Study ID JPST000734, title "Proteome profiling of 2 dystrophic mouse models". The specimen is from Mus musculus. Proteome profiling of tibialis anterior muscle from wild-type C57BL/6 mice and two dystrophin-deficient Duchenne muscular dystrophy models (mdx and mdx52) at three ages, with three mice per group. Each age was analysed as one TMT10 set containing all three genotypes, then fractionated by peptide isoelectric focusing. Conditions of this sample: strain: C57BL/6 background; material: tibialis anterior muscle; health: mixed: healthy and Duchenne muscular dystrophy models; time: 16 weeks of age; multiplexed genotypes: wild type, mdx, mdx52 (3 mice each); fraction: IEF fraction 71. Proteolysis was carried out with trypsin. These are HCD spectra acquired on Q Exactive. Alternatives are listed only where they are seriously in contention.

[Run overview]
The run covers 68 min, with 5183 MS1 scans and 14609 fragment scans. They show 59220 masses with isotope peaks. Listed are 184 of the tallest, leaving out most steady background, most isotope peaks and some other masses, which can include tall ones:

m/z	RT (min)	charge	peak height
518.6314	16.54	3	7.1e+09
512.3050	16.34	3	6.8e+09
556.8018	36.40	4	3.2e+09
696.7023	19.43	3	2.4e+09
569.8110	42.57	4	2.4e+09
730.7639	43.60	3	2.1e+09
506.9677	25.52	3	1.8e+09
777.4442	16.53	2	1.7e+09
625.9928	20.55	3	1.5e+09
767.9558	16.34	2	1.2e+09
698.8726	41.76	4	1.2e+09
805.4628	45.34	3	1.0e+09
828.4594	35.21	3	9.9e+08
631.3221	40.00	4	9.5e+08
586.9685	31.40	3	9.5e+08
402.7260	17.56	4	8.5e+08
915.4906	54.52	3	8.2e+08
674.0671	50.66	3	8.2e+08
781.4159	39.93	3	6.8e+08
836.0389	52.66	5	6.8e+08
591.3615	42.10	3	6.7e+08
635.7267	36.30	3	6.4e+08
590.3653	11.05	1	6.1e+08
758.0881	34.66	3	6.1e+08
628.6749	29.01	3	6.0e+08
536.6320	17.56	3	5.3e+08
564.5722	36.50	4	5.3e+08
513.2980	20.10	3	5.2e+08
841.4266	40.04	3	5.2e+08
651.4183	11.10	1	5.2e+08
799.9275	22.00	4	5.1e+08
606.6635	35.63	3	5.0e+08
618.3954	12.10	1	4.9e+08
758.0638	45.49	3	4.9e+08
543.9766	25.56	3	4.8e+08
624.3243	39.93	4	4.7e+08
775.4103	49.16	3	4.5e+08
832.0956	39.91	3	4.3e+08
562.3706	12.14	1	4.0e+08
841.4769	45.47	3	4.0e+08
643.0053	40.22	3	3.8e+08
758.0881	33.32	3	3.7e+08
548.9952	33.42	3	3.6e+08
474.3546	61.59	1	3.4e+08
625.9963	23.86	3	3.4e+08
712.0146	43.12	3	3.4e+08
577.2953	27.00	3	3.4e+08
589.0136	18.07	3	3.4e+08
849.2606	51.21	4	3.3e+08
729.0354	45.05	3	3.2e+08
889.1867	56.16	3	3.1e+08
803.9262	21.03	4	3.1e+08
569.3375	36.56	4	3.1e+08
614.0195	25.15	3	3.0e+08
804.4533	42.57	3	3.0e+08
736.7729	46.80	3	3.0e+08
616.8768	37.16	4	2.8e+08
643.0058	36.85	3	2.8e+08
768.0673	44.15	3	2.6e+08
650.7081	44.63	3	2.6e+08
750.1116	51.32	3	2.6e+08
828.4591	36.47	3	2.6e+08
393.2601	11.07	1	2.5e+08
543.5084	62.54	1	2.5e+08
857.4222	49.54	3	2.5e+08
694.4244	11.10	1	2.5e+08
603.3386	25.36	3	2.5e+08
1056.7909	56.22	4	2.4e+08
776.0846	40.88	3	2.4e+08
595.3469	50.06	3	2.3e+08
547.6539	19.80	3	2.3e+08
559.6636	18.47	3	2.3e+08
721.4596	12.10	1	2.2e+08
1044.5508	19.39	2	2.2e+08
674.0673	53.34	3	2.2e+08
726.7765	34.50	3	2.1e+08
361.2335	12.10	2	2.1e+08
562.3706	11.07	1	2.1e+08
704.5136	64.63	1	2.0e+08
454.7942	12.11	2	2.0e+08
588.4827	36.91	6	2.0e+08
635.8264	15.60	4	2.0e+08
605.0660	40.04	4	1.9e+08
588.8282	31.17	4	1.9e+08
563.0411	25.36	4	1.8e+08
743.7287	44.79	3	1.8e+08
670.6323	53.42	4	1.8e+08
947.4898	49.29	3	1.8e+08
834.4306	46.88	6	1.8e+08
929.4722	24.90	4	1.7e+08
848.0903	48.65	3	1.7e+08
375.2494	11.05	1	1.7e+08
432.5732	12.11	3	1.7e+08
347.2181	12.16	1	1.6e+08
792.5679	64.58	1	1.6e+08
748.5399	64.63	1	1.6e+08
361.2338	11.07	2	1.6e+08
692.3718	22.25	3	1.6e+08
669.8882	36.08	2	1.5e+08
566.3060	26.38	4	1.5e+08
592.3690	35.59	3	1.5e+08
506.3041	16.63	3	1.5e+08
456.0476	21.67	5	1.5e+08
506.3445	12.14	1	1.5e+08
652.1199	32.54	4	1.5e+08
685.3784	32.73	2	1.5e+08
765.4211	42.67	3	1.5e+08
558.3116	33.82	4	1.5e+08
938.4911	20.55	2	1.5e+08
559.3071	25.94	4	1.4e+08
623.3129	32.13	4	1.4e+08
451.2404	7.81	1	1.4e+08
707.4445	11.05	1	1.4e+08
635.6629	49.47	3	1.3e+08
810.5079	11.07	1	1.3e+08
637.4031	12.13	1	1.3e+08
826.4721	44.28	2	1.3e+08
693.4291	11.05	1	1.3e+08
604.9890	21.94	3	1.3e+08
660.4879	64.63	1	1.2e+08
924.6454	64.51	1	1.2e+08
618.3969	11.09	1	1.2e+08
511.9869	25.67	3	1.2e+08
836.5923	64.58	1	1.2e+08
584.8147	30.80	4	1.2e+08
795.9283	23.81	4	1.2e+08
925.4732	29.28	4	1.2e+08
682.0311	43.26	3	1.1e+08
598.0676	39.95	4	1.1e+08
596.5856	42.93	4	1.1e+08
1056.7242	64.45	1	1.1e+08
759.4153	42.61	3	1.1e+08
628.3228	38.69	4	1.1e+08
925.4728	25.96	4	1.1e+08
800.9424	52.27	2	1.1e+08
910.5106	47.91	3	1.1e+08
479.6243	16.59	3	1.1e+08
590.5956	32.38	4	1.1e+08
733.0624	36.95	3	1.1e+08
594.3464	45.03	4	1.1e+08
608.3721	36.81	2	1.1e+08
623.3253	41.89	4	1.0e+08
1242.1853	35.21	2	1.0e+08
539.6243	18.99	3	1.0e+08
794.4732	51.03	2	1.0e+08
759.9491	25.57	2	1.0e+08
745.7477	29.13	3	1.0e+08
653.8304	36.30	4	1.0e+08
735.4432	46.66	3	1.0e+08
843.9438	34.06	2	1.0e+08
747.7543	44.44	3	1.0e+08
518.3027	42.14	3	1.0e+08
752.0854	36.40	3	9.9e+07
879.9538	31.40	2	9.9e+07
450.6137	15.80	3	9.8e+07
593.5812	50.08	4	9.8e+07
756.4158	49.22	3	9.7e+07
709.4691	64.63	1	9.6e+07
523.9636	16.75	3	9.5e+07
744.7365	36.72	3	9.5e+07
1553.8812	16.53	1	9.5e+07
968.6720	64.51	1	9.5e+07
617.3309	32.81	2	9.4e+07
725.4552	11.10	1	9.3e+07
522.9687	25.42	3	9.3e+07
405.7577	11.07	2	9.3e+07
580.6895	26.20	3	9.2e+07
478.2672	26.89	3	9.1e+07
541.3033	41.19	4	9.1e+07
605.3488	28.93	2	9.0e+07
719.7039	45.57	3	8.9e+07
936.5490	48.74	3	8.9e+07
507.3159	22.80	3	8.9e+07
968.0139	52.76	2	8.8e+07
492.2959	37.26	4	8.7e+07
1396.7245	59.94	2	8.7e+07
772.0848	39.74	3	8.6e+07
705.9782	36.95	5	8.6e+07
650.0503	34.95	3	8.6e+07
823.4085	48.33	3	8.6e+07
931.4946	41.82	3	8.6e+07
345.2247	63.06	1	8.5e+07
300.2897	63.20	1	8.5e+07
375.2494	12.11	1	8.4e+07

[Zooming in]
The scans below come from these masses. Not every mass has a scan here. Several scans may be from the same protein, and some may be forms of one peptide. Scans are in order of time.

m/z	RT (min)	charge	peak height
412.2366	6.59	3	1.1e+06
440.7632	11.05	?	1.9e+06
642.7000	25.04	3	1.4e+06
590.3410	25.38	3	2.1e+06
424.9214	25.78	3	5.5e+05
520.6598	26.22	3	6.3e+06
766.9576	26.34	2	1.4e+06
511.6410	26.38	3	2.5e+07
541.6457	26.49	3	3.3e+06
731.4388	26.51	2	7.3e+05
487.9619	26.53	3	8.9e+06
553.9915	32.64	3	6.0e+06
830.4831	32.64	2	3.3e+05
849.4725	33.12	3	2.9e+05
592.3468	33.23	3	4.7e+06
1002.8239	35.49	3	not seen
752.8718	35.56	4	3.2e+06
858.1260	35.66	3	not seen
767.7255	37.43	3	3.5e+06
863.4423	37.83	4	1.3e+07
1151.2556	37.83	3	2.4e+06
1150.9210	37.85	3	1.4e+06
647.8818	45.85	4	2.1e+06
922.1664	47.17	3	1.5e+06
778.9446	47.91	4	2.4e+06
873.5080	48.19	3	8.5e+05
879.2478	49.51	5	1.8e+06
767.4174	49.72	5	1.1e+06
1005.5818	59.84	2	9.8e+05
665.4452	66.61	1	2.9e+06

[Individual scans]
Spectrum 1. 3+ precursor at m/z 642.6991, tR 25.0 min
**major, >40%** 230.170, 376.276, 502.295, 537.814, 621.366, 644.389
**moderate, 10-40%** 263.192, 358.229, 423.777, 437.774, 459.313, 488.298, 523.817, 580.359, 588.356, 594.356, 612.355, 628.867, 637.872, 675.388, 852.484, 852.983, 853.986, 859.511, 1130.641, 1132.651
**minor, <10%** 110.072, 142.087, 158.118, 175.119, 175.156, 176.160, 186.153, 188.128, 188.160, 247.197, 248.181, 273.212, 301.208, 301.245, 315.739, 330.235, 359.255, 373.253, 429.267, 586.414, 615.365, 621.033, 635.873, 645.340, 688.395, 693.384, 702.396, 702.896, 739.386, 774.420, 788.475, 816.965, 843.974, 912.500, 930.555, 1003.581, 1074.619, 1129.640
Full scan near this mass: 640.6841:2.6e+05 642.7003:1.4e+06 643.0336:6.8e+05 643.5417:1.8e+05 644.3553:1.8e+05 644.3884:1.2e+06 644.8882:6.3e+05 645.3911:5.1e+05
Proposed peptides: {"[TMT6plex]-AK[TMT6plex]SEEALSEM[Oxidation]K[TMT6plex]": 0.99}
Source protein: Ankycorbin (Rai14, Q9EP71)
Fragment annotation: 230.170 (intact tag), 621.366 (prec-CH4SO+++), 502.295 (b5++), 537.814 (b6++), 376.276 (y1+), 675.388 (y4-CH4SO+), 459.313 (y2-CH4SO+), 437.774 (b4++), 594.356 (b7++), 859.511 (y6-CH4SO+), 588.356 (y3-CH4SO+), 628.867 (b8-H2O++), 637.872 (b8++), 788.475 (y5-CH4SO+), 1003.581 (b5+), 273.212 (a1+), 702.896 (b9++ iso1), 702.396 (b9++), 301.208 (b1+), 1074.619 (b6+), 693.384 (b9-H2O++), 373.253 (b3++), 739.386 (y4+)

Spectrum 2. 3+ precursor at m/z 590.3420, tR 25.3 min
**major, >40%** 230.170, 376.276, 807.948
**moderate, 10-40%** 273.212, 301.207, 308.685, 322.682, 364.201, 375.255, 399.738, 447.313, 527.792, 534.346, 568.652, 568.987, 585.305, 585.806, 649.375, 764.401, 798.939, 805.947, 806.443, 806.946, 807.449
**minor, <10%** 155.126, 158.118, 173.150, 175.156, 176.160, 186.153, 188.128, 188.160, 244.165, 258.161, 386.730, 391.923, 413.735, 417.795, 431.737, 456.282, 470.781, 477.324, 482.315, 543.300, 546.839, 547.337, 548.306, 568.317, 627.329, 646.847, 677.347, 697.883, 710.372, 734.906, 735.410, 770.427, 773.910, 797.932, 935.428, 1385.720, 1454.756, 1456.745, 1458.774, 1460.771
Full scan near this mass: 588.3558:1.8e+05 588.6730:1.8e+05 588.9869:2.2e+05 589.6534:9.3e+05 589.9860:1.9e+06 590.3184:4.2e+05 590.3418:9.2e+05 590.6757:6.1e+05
Proposed peptides: {"[TMT6plex]-AGW[Trp->Kynurenin]EEEK[TMT6plex]TK[TMT6plex]": 0.90}
Source protein: Nebulin (Neb, A0A571BF58)
Fragment annotation: 230.170 (intact tag), 376.276 (y1+), 301.207 (b1+), 273.212 (a1+), 677.347 (b4+), 477.324 (y2+), 417.795 (y3++), 697.883 (y7-NH3++), 548.306 (b3+), 734.906 (y8++), 735.410 (y8++ iso1), 482.315 (y4++), 646.847 (b7++), 935.428 (b6+), 547.337 (y5++ iso1), 546.839 (y5++)

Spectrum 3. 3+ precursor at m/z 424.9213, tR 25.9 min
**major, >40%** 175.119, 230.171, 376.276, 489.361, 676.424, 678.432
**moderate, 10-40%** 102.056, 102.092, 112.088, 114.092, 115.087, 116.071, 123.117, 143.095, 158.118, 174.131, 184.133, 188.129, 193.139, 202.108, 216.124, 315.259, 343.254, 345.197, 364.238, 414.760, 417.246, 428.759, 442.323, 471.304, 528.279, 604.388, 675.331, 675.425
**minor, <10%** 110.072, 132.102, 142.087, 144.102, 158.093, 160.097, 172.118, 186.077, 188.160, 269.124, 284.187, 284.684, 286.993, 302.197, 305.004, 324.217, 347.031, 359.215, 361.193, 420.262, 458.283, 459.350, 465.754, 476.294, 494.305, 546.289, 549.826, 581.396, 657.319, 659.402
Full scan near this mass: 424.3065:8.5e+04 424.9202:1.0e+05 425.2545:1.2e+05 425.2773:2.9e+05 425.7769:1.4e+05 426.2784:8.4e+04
Proposed peptides: {"[TMT6plex]-LVREELER": 0.99}
Source protein: Polycystin-2 (Pkd2, O35245)
Fragment annotation: 230.171 (intact tag), 175.119 (y1+), 428.759 (b5++), 343.254 (b1+), 102.056 (imm(E)), 112.088 (imm(R-NH3)), 417.246 (y3+), 315.259 (a1+), 675.331 (y5+), 364.238 (b4++), 528.279 (y4-H2O+), 442.323 (b2+), 546.289 (y4+), 581.396 (b3-NH3+), 657.319 (y5-H2O+), 158.093 (y1-NH3+), 549.826 (b7++), 476.294 (b6-H2O++), 465.754 (y7++)

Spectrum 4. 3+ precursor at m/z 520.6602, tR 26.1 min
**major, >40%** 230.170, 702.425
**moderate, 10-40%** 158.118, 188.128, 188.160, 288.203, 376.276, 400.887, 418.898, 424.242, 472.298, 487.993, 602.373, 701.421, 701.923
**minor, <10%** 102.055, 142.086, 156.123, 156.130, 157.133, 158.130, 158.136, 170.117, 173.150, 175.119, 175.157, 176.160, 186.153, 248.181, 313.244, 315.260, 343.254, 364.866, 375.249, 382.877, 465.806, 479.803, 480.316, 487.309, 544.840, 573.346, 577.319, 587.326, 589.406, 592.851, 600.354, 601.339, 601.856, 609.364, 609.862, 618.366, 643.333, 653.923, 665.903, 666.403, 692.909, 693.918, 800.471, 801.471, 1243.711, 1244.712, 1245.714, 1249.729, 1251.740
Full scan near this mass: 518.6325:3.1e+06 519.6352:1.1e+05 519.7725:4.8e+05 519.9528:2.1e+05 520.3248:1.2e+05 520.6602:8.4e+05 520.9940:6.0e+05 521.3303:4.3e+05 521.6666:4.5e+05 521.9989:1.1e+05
Proposed peptides: {"[TMT6plex]-LEEK[TMT6plex]PEK[TMT6plex]": 0.80}
Source protein: Interferon-induced protein with tetratricopeptide repeats 3 (Ifit3, Q64345) (or a close relative), if the peptide is right
Fragment annotation: 230.170 (intact tag), 602.373 (y3+), 376.276 (y1+), 472.298 (b2+), 315.260 (a1+), 601.339 (b3+), 343.254 (b1+), 480.316 (y4++), 609.862 (y6++ iso1), 479.803 (b4++), 609.364 (y6++), 487.309 (y2-H2O+), 544.840 (y5++), 600.354 (y6-H2O++), 592.851 (b6++), 102.055 (imm(E)), 573.346 (a3+)

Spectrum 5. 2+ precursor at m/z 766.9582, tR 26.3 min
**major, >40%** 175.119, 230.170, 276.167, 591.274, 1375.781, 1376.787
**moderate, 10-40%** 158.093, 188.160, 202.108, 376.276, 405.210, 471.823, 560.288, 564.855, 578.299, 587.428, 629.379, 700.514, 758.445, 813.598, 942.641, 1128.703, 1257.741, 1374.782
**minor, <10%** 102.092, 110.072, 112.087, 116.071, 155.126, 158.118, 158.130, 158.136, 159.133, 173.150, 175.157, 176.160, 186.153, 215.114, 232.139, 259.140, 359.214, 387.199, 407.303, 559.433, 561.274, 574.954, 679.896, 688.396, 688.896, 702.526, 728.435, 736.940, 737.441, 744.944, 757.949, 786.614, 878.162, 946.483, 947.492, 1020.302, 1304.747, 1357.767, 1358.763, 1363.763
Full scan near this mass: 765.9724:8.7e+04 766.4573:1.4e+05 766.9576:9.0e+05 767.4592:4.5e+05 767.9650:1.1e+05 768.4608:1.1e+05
Proposed peptides: {"[TMT6plex]-K[TMT6plex]LLEGEETR": 0.99}
Source protein: Neurofilament medium polypeptide (Nefm, P08553) (or a close relative)
Fragment annotation: 230.170 (intact tag), 276.167 (y2+), 591.274 (y5+), 175.119 (y1+), 587.428 (b1+), 758.445 (prec-NH3++), 942.641 (b4+), 629.379 (b7++), 405.210 (y3+), 1257.741 (b7+), 564.855 (b6++), 1128.703 (b6+), 700.514 (b2+), 813.598 (b3+), 471.823 (b4++), 158.093 (y1-NH3+), 947.492 (y8+ iso1), 112.087 (imm(R-NH3)), 946.483 (y8+), 679.896 (b8++), 259.140 (y2-NH3+), 559.433 (a1+), 387.199 (y3-H2O+), 757.949 (prec-H2O++)

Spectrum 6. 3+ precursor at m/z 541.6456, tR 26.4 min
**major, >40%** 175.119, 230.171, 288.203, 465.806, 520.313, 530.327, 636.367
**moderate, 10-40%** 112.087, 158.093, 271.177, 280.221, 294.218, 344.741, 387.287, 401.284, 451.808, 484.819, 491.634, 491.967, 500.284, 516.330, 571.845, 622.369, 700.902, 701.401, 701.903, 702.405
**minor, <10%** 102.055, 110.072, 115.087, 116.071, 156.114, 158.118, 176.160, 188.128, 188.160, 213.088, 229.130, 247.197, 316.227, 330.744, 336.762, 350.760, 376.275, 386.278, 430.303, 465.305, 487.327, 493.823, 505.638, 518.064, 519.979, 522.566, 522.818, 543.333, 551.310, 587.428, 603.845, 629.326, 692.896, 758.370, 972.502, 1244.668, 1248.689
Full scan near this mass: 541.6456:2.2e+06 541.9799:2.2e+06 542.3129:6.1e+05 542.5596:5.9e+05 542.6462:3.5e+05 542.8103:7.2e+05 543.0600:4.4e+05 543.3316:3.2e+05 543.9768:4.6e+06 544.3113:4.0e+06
Proposed peptides: {"[TMT6plex]-K[TMT6plex]TLEEM[Oxidation]ELR": 0.99}
Source protein: ELKS/Rab6-interacting/CAST family member 1 (Erc1, Q99MI1) (or a close relative)
Fragment annotation: 288.203 (y2+), 520.313 (prec-CH4SO+++), 175.119 (y1+), 530.327 (b5++), 230.171 (intact tag), 465.806 (b4++), 158.093 (y1-NH3+), 294.218 (b1++), 271.177 (y2-NH3+), 500.284 (y4-CH4SO+), 344.741 (b2++), 401.284 (b3++), 112.087 (imm(R-NH3)), 972.502 (y8-CH4SO+), 102.055 (imm(E)), 629.326 (y5-CH4SO+), 758.370 (y6-CH4SO+), 587.428 (b1+), 603.845 (b6++)

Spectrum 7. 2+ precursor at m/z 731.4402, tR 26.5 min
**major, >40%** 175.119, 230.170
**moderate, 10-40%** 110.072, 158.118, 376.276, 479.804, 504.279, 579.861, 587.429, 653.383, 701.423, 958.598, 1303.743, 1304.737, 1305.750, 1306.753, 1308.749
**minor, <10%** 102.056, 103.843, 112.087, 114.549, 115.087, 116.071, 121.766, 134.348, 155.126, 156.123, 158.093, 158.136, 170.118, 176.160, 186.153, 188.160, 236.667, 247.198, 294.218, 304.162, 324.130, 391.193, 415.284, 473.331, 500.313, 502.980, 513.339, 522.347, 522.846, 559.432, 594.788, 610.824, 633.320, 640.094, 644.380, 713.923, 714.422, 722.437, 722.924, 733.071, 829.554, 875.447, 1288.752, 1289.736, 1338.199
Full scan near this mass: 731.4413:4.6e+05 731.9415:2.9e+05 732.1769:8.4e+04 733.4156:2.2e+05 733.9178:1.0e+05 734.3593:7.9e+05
Proposed peptides: {"[TMT6plex]-K[TMT6plex]IEESIER": 0.90}
Source protein: Cadherin-like and PC-esterase domain containing 1 (Cped1, B2RX70)
Fragment annotation: 230.170 (intact tag), 175.119 (y1+), 504.279 (y4+), 479.804 (b4++), 958.598 (b4+), 587.429 (b1+), 579.861 (b6++), 633.320 (y5+), 875.447 (y7+), 722.437 (prec-H2O++), 158.093 (y1-NH3+), 722.924 (prec-NH3++), 644.380 (b7++), 829.554 (b3+), 559.432 (a1+), 102.056 (imm(E)), 304.162 (y2+), 112.087 (imm(R-NH3))

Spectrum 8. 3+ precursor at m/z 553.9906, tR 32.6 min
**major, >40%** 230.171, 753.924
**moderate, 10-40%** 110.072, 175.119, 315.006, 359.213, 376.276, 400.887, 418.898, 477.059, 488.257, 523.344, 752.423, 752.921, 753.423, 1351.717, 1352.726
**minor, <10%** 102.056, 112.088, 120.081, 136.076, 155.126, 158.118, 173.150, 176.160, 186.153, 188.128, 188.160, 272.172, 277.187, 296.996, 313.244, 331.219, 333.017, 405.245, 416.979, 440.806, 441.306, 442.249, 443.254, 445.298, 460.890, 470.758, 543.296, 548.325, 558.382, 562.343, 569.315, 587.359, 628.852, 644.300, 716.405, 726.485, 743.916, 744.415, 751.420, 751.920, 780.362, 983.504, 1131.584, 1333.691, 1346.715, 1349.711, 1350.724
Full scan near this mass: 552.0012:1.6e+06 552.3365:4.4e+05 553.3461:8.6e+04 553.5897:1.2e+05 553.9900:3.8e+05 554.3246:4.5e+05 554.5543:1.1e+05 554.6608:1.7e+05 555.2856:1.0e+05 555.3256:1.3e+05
Proposed peptides: {"[TMT6plex]-EEYEK[TMT6plex]FK[TMT6plex]": 0.99}
Source protein: Nebulin (Neb, A0A571BF58)
Fragment annotation: 230.171 (intact tag), 376.276 (y1+), 488.257 (b2+), 359.213 (b1+), 523.344 (y2+), 331.219 (a1+), 102.056 (imm(E)), 136.076 (imm(Y)), 780.362 (b4+), 120.081 (imm(F)), 440.806 (y3++), 569.315 (b5++)

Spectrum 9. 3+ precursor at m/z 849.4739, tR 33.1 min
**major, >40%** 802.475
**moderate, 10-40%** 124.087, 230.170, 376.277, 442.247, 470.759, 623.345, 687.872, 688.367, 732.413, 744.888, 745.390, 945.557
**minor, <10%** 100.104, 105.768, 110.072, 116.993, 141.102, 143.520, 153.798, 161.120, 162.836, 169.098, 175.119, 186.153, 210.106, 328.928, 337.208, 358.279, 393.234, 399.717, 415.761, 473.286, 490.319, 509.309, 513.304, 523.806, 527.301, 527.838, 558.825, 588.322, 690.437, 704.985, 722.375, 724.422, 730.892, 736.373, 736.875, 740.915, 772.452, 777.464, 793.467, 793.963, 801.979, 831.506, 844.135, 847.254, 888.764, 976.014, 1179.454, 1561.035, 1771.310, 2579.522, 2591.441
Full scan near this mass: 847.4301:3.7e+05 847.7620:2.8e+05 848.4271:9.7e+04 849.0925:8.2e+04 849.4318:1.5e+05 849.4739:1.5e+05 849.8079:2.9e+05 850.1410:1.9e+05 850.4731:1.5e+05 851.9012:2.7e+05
Proposed peptides: {"[TMT6plex]-NK[TMT6plex]EQSAEENIPASSLNK[TMT6plex]": 0.99}
Source protein: Integrator complex subunit 6 (Ints6, Q6PCM2)
Fragment annotation: 230.170 (intact tag), 745.390 (b9++ iso1), 744.888 (b9++), 945.557 (y7+), 376.277 (y1+), 688.367 (b8++ iso1), 687.872 (b8++), 623.345 (b7++), 490.319 (y2+), 777.464 (y5+), 736.875 (b9-NH3++ iso1), 473.286 (y7++), 558.825 (b6++), 415.761 (b3++), 736.373 (b9-NH3++), 690.437 (y4+), 337.208 (y4-NH3++)

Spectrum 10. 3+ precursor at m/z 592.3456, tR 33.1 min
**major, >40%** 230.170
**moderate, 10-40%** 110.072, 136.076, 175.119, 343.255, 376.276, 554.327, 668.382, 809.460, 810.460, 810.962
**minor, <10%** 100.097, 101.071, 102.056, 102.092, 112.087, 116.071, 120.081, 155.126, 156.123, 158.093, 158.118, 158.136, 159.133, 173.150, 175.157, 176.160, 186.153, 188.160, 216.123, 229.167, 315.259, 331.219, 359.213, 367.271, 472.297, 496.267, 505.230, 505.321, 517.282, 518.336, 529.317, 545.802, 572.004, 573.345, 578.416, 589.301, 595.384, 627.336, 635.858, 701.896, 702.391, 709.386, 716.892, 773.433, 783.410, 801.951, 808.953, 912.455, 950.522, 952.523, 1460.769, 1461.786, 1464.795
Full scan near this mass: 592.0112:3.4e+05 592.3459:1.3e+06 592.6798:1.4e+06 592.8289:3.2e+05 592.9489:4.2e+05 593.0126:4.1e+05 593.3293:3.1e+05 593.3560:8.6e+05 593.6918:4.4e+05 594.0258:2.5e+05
Proposed peptides: {"[TMT6plex]-LYK[TMT6plex]EN[Deamidated]YEK[TMT6plex]": 0.99}
Source protein: Nebulin (Neb, A0A571BF58)
Fragment annotation: 230.170 (intact tag), 554.327 (b5++), 376.276 (y1+), 668.382 (y3+), 136.076 (imm(Y)), 343.255 (b1+), 315.259 (a1+), 505.321 (y2+), 102.056 (imm(E)), 783.410 (y4+), 635.858 (b6++), 716.892 (y7++), 912.455 (y5+)

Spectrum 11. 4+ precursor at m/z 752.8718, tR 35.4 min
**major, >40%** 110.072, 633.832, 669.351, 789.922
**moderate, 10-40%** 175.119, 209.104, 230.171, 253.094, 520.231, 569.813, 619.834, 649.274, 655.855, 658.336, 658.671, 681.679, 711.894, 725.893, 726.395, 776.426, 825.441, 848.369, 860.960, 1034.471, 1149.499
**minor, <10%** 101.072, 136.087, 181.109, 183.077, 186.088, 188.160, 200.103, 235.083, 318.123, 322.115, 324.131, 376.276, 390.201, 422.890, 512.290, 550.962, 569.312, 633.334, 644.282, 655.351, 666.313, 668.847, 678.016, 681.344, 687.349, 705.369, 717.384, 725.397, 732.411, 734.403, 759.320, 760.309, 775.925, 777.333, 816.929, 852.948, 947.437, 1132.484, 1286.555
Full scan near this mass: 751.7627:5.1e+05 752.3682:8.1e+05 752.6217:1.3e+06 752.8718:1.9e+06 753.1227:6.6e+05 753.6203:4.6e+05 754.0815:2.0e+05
Proposed peptides: {"[TMT6plex]-C[Carbamidomethyl]FEK[TMT6plex]NEAIQAAHDSVAQEGQC[Carbamidomethyl]R via the M+2 peak": 0.99}
Source protein: Ubiquitin carboxyl-terminal hydrolase isozyme L1 (Uchl1, Q9R0P9)
Fragment annotation: 110.072 (imm(H)), 669.351 (b7++), 633.832 (b6++), 789.922 (b9++), 726.395 (b8++ iso1), 848.369 (y7+), 725.893 (b8++), 520.231 (y4+), 825.441 (b10++), 230.171 (intact tag), 253.094 (HD internal), 658.671 (b13+++ iso1), 1034.471 (y9+), 860.960 (b11++), 658.336 (b13+++), 175.119 (y1+), 1149.499 (y10+), 569.813 (b5++ iso1), 649.274 (y5+), 209.104 (AH internal), 947.437 (y8+), 569.312 (b5++), 512.290 (b4++), 181.109 (AH-CO internal), 101.072 (imm(Q)), 777.333 (y6+), 687.349 (b14+++), 390.201 (b1+), 318.123 (y2-NH3+), 666.313 (b3+), 760.309 (y6-NH3+), 200.103 (QA internal), 816.929 (b10-NH3++), 324.131 (AHD internal), 1286.555 (y11+), 759.320 (y6-H2O+), 717.384 (b8-NH3++), 186.088 (GQ internal)

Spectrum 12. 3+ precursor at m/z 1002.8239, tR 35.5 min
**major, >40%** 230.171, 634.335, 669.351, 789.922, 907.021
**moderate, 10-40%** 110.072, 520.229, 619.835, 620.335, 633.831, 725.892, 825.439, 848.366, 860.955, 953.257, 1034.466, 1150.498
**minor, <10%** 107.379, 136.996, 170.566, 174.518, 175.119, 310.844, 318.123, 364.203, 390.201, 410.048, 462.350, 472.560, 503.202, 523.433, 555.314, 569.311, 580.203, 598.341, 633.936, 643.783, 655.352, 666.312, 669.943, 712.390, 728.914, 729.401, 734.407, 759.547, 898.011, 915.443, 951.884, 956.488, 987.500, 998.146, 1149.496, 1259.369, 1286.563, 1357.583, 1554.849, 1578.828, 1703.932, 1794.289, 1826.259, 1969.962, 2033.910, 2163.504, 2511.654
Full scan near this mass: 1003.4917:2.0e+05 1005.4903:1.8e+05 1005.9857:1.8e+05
Proposed peptides: {"[TMT6plex]-C[Carbamidomethyl]FEK[TMT6plex]NEAIQAAHDSVAQEGQC[Carbamidomethyl]R": 0.99}
Source protein: Ubiquitin carboxyl-terminal hydrolase isozyme L1 (Uchl1, Q9R0P9)
Fragment annotation: 669.351 (b7++), 230.171 (intact tag), 634.335 (b6++ iso1), 789.922 (b9++), 633.831 (b6++), 725.892 (b8++), 110.072 (imm(H)), 520.229 (y4+), 1034.466 (y9+), 825.439 (b10++), 860.955 (b11++), 848.366 (y7+), 1357.583 (y12+), 175.119 (y1+), 666.312 (b3+), 1149.496 (y10+), 1578.828 (b9+), 390.201 (b1+), 318.123 (y2-NH3+), 1286.563 (y11+), 569.311 (b5++), 503.202 (y4-NH3+), 643.783 (y11++)

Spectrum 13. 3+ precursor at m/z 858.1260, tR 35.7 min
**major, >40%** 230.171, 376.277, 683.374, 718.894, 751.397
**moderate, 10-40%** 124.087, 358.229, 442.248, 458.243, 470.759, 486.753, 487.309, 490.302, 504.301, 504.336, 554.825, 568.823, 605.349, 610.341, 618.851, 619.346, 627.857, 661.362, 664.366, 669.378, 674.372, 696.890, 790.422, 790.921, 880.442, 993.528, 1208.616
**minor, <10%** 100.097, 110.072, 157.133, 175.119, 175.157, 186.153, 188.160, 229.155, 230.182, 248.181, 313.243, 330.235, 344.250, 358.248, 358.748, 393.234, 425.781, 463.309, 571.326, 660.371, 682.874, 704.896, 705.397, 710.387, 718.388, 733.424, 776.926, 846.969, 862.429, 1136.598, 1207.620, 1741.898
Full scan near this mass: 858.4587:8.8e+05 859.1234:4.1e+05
Proposed peptides: {"[TMT6plex]-QK[TMT6plex]YEETQAE[Methyl]LESC[Carbamidomethyl]QK[TMT6plex]": 0.90}
Source protein: Myosin-8 (Myh8, P13542)
Fragment annotation: 230.171 (intact tag), 683.374 (b7++), 718.894 (b8++), 376.277 (y1+), 751.397 (y4+), 880.442 (y5+), 568.823 (b5++), 504.301 (b4++), 619.346 (b6++), 790.921 (b9++ iso1), 993.528 (y6+), 674.372 (b7-H2O++), 790.422 (b9++), 504.336 (y2+), 610.341 (b6-H2O++), 664.366 (y3+), 1208.616 (y8+ iso1), 487.309 (y2-NH3+), 358.229 (b1+), 1207.620 (y8+), 710.387 (b8-NH3++), 358.248 (b2++), 330.235 (a1+), 862.429 (y5-H2O+), 846.969 (b10++)

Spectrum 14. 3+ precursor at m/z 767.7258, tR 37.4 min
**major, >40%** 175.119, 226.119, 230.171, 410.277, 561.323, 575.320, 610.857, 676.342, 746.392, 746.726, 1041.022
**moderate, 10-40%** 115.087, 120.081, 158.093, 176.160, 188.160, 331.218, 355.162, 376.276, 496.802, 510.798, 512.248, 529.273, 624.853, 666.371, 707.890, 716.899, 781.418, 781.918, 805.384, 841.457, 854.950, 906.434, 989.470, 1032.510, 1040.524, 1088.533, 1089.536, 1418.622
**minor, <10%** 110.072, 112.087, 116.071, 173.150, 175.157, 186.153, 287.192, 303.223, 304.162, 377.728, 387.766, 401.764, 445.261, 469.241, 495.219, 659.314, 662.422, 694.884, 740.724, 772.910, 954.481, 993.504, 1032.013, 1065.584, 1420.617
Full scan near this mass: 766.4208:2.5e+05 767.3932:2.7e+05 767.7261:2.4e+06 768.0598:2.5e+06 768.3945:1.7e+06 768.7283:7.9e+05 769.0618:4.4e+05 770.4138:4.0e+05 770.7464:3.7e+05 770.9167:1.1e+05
Proposed peptides: {"[TMT6plex]-TNK[TMT6plex]W[Dioxidation]EVM[Oxidation]TEFPQER": 0.90}
Source protein: Kelch-like protein 41 (Klhl41, A2AUC9)
Fragment annotation: 230.171 (intact tag), 575.320 (b5++), 746.726 (prec-CH4SO+++ iso1), 175.119 (y1+), 676.342 (y5+), 746.392 (prec-CH4SO+++), 624.853 (b6++), 529.273 (y4+), 512.248 (y4-NH3+), 989.470 (y8-CH4SO+), 805.384 (y6+), 906.434 (y7+), 510.798 (b4++), 355.162 (PQE internal), 1089.536 (y9-CH4SO+ iso1), 120.081 (imm(F)), 1088.533 (y9-CH4SO+), 158.093 (y1-NH3+), 331.218 (b1+), 445.261 (b2+), 304.162 (y2+), 401.764 (b3++), 303.223 (a1+), 659.314 (y5-NH3+), 112.087 (imm(R-NH3))

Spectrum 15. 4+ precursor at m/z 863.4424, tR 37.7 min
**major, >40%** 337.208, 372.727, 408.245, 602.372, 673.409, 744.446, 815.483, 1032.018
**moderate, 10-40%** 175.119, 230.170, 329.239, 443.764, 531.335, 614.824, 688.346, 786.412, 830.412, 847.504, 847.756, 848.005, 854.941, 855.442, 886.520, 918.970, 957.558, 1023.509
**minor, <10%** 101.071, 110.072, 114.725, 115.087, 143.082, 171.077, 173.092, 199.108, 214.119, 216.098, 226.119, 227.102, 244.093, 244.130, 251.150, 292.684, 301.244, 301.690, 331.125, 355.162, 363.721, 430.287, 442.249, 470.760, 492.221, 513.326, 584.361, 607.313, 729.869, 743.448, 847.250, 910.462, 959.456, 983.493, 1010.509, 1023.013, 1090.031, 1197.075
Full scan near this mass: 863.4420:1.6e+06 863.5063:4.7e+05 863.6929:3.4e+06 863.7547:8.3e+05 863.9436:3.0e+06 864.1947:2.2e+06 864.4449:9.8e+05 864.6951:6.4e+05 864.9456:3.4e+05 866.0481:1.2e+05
Proposed peptides: {"[TMT6plex]-VTTAAAAAATSQDPEQHLTELREPASGTNQR": 0.99}
Source protein: COP9 signalosome complex subunit 7a (Cops7a, Q9CZ04)
Fragment annotation: 673.409 (b5+), 1032.018 (y18++), 744.446 (b6+), 602.372 (b4+), 815.483 (b7+), 830.412 (y8+), 230.170 (intact tag), 886.520 (b8+), 614.824 (y11++), 855.442 (y15++ iso1), 1023.509 (y18-NH3++), 854.941 (y15++), 786.412 (y14++), 531.335 (b3+), 918.970 (y16++), 329.239 (b1+), 175.119 (y1+), 688.346 (y18+++), 957.558 (b9+), 143.082 (AA internal), 355.162 (PEQ internal), 729.869 (y13++), 910.462 (y16-NH3++), 173.092 (TA internal), 584.361 (b4-H2O+), 110.072 (imm(H)), 244.093 (QD internal), 959.456 (y9+), 513.326 (b3-H2O+), 227.102 (PE internal), 244.130 (TAA internal), 115.087 (AA-CO internal), 301.244 (a1+), 216.098 (SQ internal), 331.125 (SQD internal), 214.119 (AAA internal), 430.287 (b2+), 226.119 (TAA-H2O internal), 251.150 (HL internal), 1197.075 (y21++), 1023.013 (y18-H2O++), 199.108 (PE-CO internal), 492.221 (PEQH internal), 101.071 (imm(Q)), 983.493 (y17++)

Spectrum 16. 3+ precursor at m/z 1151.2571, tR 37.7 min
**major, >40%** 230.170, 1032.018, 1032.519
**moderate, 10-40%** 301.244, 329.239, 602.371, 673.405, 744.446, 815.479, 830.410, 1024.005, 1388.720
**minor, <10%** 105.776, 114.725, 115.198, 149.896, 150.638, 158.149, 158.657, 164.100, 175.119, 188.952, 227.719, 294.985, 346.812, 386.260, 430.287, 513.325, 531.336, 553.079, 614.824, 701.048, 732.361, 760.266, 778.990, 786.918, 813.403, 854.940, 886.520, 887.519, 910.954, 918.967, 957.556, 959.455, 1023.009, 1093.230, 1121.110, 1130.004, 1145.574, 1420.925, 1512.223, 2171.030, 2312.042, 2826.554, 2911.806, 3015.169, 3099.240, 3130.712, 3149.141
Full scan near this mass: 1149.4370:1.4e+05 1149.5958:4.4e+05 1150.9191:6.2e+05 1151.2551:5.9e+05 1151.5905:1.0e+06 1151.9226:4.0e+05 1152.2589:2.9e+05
Proposed peptides: {"[TMT6plex]-VTTAAAAAATSQDPEQHLTELREPASGTNQR via the M+1 peak": 0.99}
Source protein: COP9 signalosome complex subunit 7a (Cops7a, Q9CZ04)
Fragment annotation: 1032.519 (y18++ iso1), 1032.018 (y18++), 230.170 (intact tag), 744.446 (b6+), 602.371 (b4+), 673.405 (b5+), 815.479 (b7+), 301.244 (a1+), 830.410 (y8+), 1388.720 (b13+), 329.239 (b1+), 887.519 (b8+ iso1), 886.520 (b8+), 531.336 (b3+), 430.287 (b2+), 513.325 (b3-H2O+), 918.967 (y16++), 957.556 (b9+), 1023.009 (y18-H2O++), 614.824 (y11++), 175.119 (y1+), 959.455 (y9+), 854.940 (y15++)

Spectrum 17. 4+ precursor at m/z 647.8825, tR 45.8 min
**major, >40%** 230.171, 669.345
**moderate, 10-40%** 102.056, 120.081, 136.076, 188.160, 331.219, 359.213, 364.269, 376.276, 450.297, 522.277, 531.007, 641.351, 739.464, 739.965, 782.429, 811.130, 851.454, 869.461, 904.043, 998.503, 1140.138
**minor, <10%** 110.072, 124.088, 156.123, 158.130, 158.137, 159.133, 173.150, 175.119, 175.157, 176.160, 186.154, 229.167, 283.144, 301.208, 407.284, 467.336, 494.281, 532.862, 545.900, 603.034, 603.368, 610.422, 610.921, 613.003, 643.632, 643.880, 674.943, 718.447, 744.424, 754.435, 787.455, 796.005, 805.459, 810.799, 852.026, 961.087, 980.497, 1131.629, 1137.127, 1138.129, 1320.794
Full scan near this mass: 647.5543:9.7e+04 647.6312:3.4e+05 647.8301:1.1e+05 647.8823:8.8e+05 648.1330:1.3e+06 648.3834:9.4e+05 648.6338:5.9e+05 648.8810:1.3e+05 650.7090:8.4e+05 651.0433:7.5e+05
Proposed peptides: {"[TMT6plex]-EYFLSEIEEEK[TMT6plex]K[TMT6plex]K[TMT6plex]": 0.99}
Source protein: Kelch-like protein 41 (Klhl41, A2AUC9)
Fragment annotation: 230.171 (intact tag), 669.345 (b3+), 522.277 (b2+), 359.213 (b1+), 120.081 (imm(F)), 376.276 (y1+), 531.007 (y7+++), 904.043 (y9++), 782.429 (b4+), 331.219 (a1+), 739.965 (y6++ iso1), 136.076 (imm(Y)), 739.464 (y6++), 998.503 (b6+), 641.351 (a3+), 102.056 (imm(E)), 851.454 (b5-H2O+), 869.461 (b5+), 450.297 (y5+++), 364.269 (y3+++), 674.943 (y5++), 796.005 (y7++), 407.284 (y4+++), 610.921 (y4++ iso1), 494.281 (a2+), 610.422 (y4++), 603.368 (y9+++ iso1), 980.497 (b6-H2O+), 545.900 (y3++), 603.034 (y9+++), 754.435 (a4+)

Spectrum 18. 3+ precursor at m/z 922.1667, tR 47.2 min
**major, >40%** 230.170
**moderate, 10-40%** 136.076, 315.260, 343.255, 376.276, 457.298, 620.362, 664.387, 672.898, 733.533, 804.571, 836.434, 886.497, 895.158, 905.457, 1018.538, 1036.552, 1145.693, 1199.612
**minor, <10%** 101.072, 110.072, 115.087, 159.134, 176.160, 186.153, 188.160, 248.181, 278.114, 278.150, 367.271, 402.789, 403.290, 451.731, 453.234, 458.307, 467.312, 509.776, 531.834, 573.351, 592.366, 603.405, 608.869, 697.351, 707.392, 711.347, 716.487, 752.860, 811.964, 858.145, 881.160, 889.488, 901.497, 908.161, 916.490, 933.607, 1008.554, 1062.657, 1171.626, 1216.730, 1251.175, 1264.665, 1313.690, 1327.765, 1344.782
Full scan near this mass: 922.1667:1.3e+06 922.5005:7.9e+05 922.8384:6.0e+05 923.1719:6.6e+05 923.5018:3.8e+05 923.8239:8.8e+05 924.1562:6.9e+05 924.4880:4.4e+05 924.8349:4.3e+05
Proposed peptides: {"[TMT6plex]-INYSESLYRQ[Deamidated]AM[Oxidation]EEAK[TMT6plex]K[TMT6plex]": 0.80, "[TMT6plex]-INYSESLYRQAM[Oxidation]EEAK[TMT6plex]K[TMT6plex] via the M+1 peak": 0.10}
Source protein: Nebulin (Neb, A0A571BF58)
Fragment annotation (top candidate): 230.170 (intact tag), 376.276 (y1+), 136.076 (imm(Y)), 1036.552 (b7+), 343.255 (b1+), 457.298 (b2+), 836.434 (b5+), 315.260 (a1+), 1145.693 (y6-CH4SO+), 804.571 (y3+), 1199.612 (b8+), 1018.538 (b7-H2O+), 620.362 (b3+), 733.533 (y2+), 905.457 (b6-H2O+), 933.607 (y4+), 592.366 (a3+), 1216.730 (y7-CH4SO+), 1008.554 (a7+), 467.312 (y4++), 707.392 (b4+), 367.271 (y2++), 531.834 (y5++), 1062.657 (y5+), 402.789 (y3++), 1171.626 (a8+), 458.307 (y4-H2O++), 916.490 (prec-NH3+++), 278.114 (NY internal)

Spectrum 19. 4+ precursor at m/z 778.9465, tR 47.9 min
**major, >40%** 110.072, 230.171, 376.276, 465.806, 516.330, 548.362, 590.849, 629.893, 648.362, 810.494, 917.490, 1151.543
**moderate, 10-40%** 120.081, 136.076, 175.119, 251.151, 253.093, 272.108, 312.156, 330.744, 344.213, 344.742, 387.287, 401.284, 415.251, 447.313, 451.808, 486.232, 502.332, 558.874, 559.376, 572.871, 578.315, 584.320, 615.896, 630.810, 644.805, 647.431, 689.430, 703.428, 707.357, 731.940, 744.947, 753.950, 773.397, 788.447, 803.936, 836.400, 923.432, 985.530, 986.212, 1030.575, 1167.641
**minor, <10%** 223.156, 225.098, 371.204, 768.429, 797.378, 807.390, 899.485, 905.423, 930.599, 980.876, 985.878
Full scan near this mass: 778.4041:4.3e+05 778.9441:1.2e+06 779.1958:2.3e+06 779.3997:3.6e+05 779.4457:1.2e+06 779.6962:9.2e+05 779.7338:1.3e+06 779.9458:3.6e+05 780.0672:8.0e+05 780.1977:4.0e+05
Proposed peptides: {"[TMT6plex]-TK[TMT6plex]IETLNFTPVDDRVDYVTAK[TMT6plex]": 0.99}
Source protein: Nebulin (Neb, A0A571BF58)
Fragment annotation: 629.893 (b7++), 230.171 (intact tag), 648.362 (y9++), 465.806 (b4++), 590.849 (y8++), 376.276 (y1+), 548.362 (y3+), 810.494 (y5+), 516.330 (b5++), 703.428 (b8++), 447.313 (y2+), 136.076 (imm(Y)), 803.936 (y12++), 572.871 (b6++), 486.232 (VDDR internal), 753.950 (b9++), 647.431 (y4+), 344.742 (b2++), 120.081 (imm(F)), 312.156 (PVD internal), 401.284 (b3++), 744.947 (b9-H2O++), 768.429 (b16+++), 371.204 (DRV internal), 930.599 (b4+)

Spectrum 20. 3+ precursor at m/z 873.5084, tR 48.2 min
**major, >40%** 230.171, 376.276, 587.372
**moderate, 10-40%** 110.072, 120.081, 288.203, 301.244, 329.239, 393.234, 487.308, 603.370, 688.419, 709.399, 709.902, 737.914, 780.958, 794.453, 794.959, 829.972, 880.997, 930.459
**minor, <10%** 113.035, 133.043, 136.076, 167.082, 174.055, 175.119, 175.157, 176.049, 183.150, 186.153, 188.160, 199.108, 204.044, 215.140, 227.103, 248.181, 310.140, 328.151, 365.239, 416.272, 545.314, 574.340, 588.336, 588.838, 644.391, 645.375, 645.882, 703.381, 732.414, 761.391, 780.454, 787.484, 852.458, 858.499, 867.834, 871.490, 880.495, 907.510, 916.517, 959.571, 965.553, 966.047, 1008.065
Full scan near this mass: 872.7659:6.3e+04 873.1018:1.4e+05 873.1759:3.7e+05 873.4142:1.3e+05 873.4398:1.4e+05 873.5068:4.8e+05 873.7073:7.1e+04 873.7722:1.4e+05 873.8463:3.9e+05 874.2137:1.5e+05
Proposed peptides: {"[TMT6plex]-VSESEGK[TMT6plex]LEGLATAVTPNK[TMT6plex] via the M+1 peak": 0.99}
Source protein: Oxysterol-binding protein-related protein 11 (Osbpl11, Q8CI95)
Fragment annotation: 230.171 (intact tag), 587.372 (y3+), 376.276 (y1+), 688.419 (y4+), 737.914 (b10++), 829.972 (b12++), 329.239 (b1+), 709.902 (b9++ iso1), 301.244 (a1+), 709.399 (b9++), 880.997 (b13++ iso1), 794.959 (b11++ iso1), 794.453 (b11++), 588.838 (b7++ iso1), 966.047 (b15++ iso1), 880.495 (b13++), 959.571 (y7+), 907.510 (b14-NH3++), 545.314 (b3+), 588.336 (b7++), 871.490 (b13-H2O++), 761.391 (b5+), 416.272 (b2+), 965.553 (b15++), 787.484 (y5+)

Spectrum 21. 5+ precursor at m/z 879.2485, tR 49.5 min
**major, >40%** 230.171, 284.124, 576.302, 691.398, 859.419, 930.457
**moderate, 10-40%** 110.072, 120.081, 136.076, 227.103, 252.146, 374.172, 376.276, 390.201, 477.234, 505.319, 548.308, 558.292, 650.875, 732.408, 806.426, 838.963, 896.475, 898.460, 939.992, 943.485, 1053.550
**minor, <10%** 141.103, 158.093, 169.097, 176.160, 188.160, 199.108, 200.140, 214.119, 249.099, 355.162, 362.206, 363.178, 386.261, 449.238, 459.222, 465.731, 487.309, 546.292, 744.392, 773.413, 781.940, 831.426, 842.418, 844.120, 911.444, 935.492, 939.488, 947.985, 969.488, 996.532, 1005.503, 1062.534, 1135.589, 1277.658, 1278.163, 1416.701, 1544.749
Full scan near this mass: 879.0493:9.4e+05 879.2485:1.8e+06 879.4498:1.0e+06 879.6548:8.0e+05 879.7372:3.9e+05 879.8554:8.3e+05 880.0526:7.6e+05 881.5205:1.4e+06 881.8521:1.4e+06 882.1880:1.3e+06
Proposed peptides: {"[TMT6plex]-C[Carbamidomethyl]SVPADAPEFIQHRVNAYN[Deamidated]LSDNVYK[TMT6plex]HDWEK[TMT6plex] via the M+1 peak": 0.40, "[TMT6plex]-C[Carbamidomethyl]SVPADAPEFIQHRVN[Deamidated]AYNLSDNVYK[TMT6plex]HDWEK[TMT6plex] via the M+1 peak": 0.30, "[TMT6plex]-C[Carbamidomethyl]SVPADAPEFIQ[Deamidated]HRVNAYNLSDNVYK[TMT6plex]HDWEK[TMT6plex] via the M+1 peak": 0.15}
Source protein: Nebulin (Neb, A0A571BF58)
Fragment annotation (top candidate): 576.302 (b3+), 230.171 (intact tag), 859.419 (b6+), 691.398 (y3+), 284.124 (PAD internal), 930.457 (b7+), 136.076 (imm(Y)), 376.276 (y1+), 477.234 (b2+), 939.992 (y11++), 227.103 (PE internal), 838.963 (y9++), 732.408 (y7++), 110.072 (imm(H)), 943.485 (y5+), 548.308 (a3+), 650.875 (y6++), 374.172 (PEF internal), 505.319 (y2+), 896.475 (y10++), 120.081 (imm(F)), 806.426 (y4+), 390.201 (b1+), 558.292 (b3-H2O+), 169.097 (PA internal), 199.108 (PE-CO internal), 996.532 (y12++), 355.162 (PADA internal), 744.392 (b5+), 449.238 (a2+), 1278.163 (y17++ iso1), 141.103 (PA-CO internal), 781.940 (y8++), 362.206 (a1+), 831.426 (a6+), 459.222 (b2-H2O+), 773.413 (YK[TMT6plex]HD internal), 1416.701 (b11+), 1135.589 (y14++), 214.119 (VN internal), 1277.658 (y17++), 487.309 (y2-H2O+)

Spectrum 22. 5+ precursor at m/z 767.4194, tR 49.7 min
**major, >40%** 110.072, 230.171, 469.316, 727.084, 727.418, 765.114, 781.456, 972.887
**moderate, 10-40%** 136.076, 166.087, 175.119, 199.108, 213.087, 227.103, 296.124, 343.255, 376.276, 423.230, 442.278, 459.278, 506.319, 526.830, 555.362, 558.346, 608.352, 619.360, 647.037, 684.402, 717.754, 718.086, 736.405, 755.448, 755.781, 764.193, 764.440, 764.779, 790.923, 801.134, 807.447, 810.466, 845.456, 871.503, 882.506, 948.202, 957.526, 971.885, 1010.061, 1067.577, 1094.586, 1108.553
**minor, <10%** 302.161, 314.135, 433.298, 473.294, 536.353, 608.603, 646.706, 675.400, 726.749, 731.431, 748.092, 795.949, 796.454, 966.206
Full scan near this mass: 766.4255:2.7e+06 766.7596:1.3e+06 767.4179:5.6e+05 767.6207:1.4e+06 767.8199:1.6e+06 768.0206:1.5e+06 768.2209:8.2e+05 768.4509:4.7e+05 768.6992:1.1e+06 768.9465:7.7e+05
Proposed peptides: {"[TMT6plex]-LYTEAWDK[TMT6plex]DK[TMT6plex]IQIHVM[Oxidation]PDTPEIM[Oxidation]LAR": 0.99}
Source protein: Nebulin (Neb, A0A571BF58)
Fragment annotation: 230.171 (intact tag), 727.418 (b12+++ iso1), 110.072 (imm(H)), 727.084 (b12+++), 765.114 (b13+++ iso1), 781.456 (y7-CH4SO+), 764.779 (b13+++), 684.402 (b11+++), 810.466 (b14+++), 175.119 (y1+), 882.506 (y8-CH4SO+), 555.362 (y5-CH4SO+), 1094.586 (y10-CH4SO+), 442.278 (y4-CH4SO+), 619.360 (y5+), 1108.553 (b7+), 736.405 (b4+), 845.456 (y7+), 790.923 (b9++), 807.447 (b5+), 136.076 (imm(Y)), 343.255 (b1+), 647.037 (b10+++ iso1), 423.230 (y7++), 296.124 (PDT-H2O internal), 506.319 (b2+), 314.135 (PDT internal), 646.706 (b10+++)

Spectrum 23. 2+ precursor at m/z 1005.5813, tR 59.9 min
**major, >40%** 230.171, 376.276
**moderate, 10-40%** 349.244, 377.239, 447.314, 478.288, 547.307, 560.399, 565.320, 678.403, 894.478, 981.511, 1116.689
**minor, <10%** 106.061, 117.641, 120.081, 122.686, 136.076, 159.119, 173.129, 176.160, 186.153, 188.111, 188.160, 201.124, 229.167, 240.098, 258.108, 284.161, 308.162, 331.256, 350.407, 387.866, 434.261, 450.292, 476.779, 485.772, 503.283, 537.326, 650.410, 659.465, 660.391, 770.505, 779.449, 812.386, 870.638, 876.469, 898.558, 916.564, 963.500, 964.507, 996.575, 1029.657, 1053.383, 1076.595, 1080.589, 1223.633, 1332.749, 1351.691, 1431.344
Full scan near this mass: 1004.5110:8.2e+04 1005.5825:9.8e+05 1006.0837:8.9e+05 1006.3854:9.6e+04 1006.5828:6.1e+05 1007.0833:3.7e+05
Proposed peptides: {"[TMT6plex]-FTSITDSLEQVLAK[TMT6plex]": 0.99}
Source protein: Nebulin (Neb, A0A571BF58)
Fragment annotation: 230.171 (intact tag), 376.276 (y1+), 447.314 (y2+), 894.478 (b6+), 560.399 (y3+), 377.239 (b1+), 565.320 (b3+), 478.288 (b2+), 349.244 (a1+), 678.403 (b4+), 1116.689 (y8+), 547.307 (b3-H2O+), 981.511 (b7+), 659.465 (y4+), 1351.691 (b10+), 779.449 (b5+), 650.410 (a4+), 537.326 (a3+), 240.098 (EQ-H2O internal), 120.081 (imm(F)), 450.292 (a2+), 173.129 (SI-CO internal), 1332.749 (y10+), 1223.633 (b9+), 996.575 (prec-H2O++), 1029.657 (y7+), 916.564 (y6+), 660.391 (b4-H2O+), 258.108 (EQ internal), 898.558 (y6-H2O+), 770.505 (y5-NH3+), 963.500 (b7-H2O+), 876.469 (b6-H2O+), 201.124 (SI internal)

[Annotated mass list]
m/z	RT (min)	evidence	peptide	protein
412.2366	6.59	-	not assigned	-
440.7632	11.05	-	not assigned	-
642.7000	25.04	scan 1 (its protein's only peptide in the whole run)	[TMT6plex]-AK[TMT6plex]SEEALSEM[Oxidation]K[TMT6plex]	Rai14 (rests on one peptide)
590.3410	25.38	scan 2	[TMT6plex]-AGW[Trp->Kynurenin]EEEK[TMT6plex]TK[TMT6plex]	Neb
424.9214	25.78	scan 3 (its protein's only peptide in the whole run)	[TMT6plex]-LVREELER	Pkd2 (rests on one peptide)
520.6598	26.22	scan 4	[TMT6plex]-LEEK[TMT6plex]PEK[TMT6plex] (uncertain)	Ifit3 (or a close relative), if the peptide is right
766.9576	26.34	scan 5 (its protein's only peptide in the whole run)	[TMT6plex]-K[TMT6plex]LLEGEETR	Nefm (or a close relative) (rests on one peptide)
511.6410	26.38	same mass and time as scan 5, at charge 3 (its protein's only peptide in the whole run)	[TMT6plex]-K[TMT6plex]LLEGEETR	Nefm (or a close relative) (rests on one peptide)
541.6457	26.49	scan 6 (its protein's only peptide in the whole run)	[TMT6plex]-K[TMT6plex]TLEEM[Oxidation]ELR	Erc1 (or a close relative) (rests on one peptide)
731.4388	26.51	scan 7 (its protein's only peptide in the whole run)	[TMT6plex]-K[TMT6plex]IEESIER	Cped1 (rests on one peptide)
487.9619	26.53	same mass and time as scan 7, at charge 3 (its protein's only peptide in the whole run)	[TMT6plex]-K[TMT6plex]IEESIER	Cped1 (rests on one peptide)
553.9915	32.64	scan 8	[TMT6plex]-EEYEK[TMT6plex]FK[TMT6plex]	Neb
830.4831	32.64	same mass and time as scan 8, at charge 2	[TMT6plex]-EEYEK[TMT6plex]FK[TMT6plex]	Neb
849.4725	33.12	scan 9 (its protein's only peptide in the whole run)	[TMT6plex]-NK[TMT6plex]EQSAEENIPASSLNK[TMT6plex]	Ints6 (rests on one peptide)
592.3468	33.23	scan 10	[TMT6plex]-LYK[TMT6plex]EN[Deamidated]YEK[TMT6plex]	Neb
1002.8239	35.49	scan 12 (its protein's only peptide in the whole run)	[TMT6plex]-C[Carbamidomethyl]FEK[TMT6plex]NEAIQAAHDSVAQEGQC[Carbamidomethyl]R	Uchl1 (rests on one peptide)
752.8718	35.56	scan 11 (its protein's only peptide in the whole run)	[TMT6plex]-C[Carbamidomethyl]FEK[TMT6plex]NEAIQAAHDSVAQEGQC[Carbamidomethyl]R via the M+2 peak	Uchl1 (rests on one peptide)
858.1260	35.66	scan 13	[TMT6plex]-QK[TMT6plex]YEETQAE[Methyl]LESC[Carbamidomethyl]QK[TMT6plex]	Myh8
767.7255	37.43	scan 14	[TMT6plex]-TNK[TMT6plex]W[Dioxidation]EVM[Oxidation]TEFPQER	Klhl41
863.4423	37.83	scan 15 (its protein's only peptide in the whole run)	[TMT6plex]-VTTAAAAAATSQDPEQHLTELREPASGTNQR	Cops7a (rests on one peptide)
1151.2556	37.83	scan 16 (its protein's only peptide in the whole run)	[TMT6plex]-VTTAAAAAATSQDPEQHLTELREPASGTNQR via the M+1 peak	Cops7a (rests on one peptide)
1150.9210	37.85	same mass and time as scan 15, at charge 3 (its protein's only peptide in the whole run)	[TMT6plex]-VTTAAAAAATSQDPEQHLTELREPASGTNQR	Cops7a (rests on one peptide)
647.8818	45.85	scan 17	[TMT6plex]-EYFLSEIEEEK[TMT6plex]K[TMT6plex]K[TMT6plex]	Klhl41
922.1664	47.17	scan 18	[TMT6plex]-INYSESLYRQ[Deamidated]AM[Oxidation]EEAK[TMT6plex]K[TMT6plex] (uncertain)	Neb
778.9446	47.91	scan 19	[TMT6plex]-TK[TMT6plex]IETLNFTPVDDRVDYVTAK[TMT6plex]	Neb
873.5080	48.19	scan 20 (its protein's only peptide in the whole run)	[TMT6plex]-VSESEGK[TMT6plex]LEGLATAVTPNK[TMT6plex] via the M+1 peak	Osbpl11 (rests on one peptide)
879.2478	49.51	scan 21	[TMT6plex]-C[Carbamidomethyl]SVPADAPEFIQHRVNAYN[Deamidated]LSDNVYK[TMT6plex]HDWEK[TMT6plex] via the M+1 peak (uncertain)	Neb
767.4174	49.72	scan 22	[TMT6plex]-LYTEAWDK[TMT6plex]DK[TMT6plex]IQIHVM[Oxidation]PDTPEIM[Oxidation]LAR	Neb
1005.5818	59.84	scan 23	[TMT6plex]-FTSITDSLEQVLAK[TMT6plex]	Neb
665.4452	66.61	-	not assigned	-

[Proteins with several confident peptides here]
- Scans 2, 8, 10, 18, 19, 21, 22 and 23: 8 peptides of Nebulin (Neb, A0A571BF58). These scans cover residues 381-388, 779-809, 1781-1789, 3203-3228, 3475-3491, 3666-3679, 4873-4893 and 5466-5472 of its 7523 residues.
- Scans 14 and 17: 2 peptides of Kelch-like protein 41 (Klhl41, A2AUC9). These scans cover residues 60-72 and 519-532 of its 606 residues.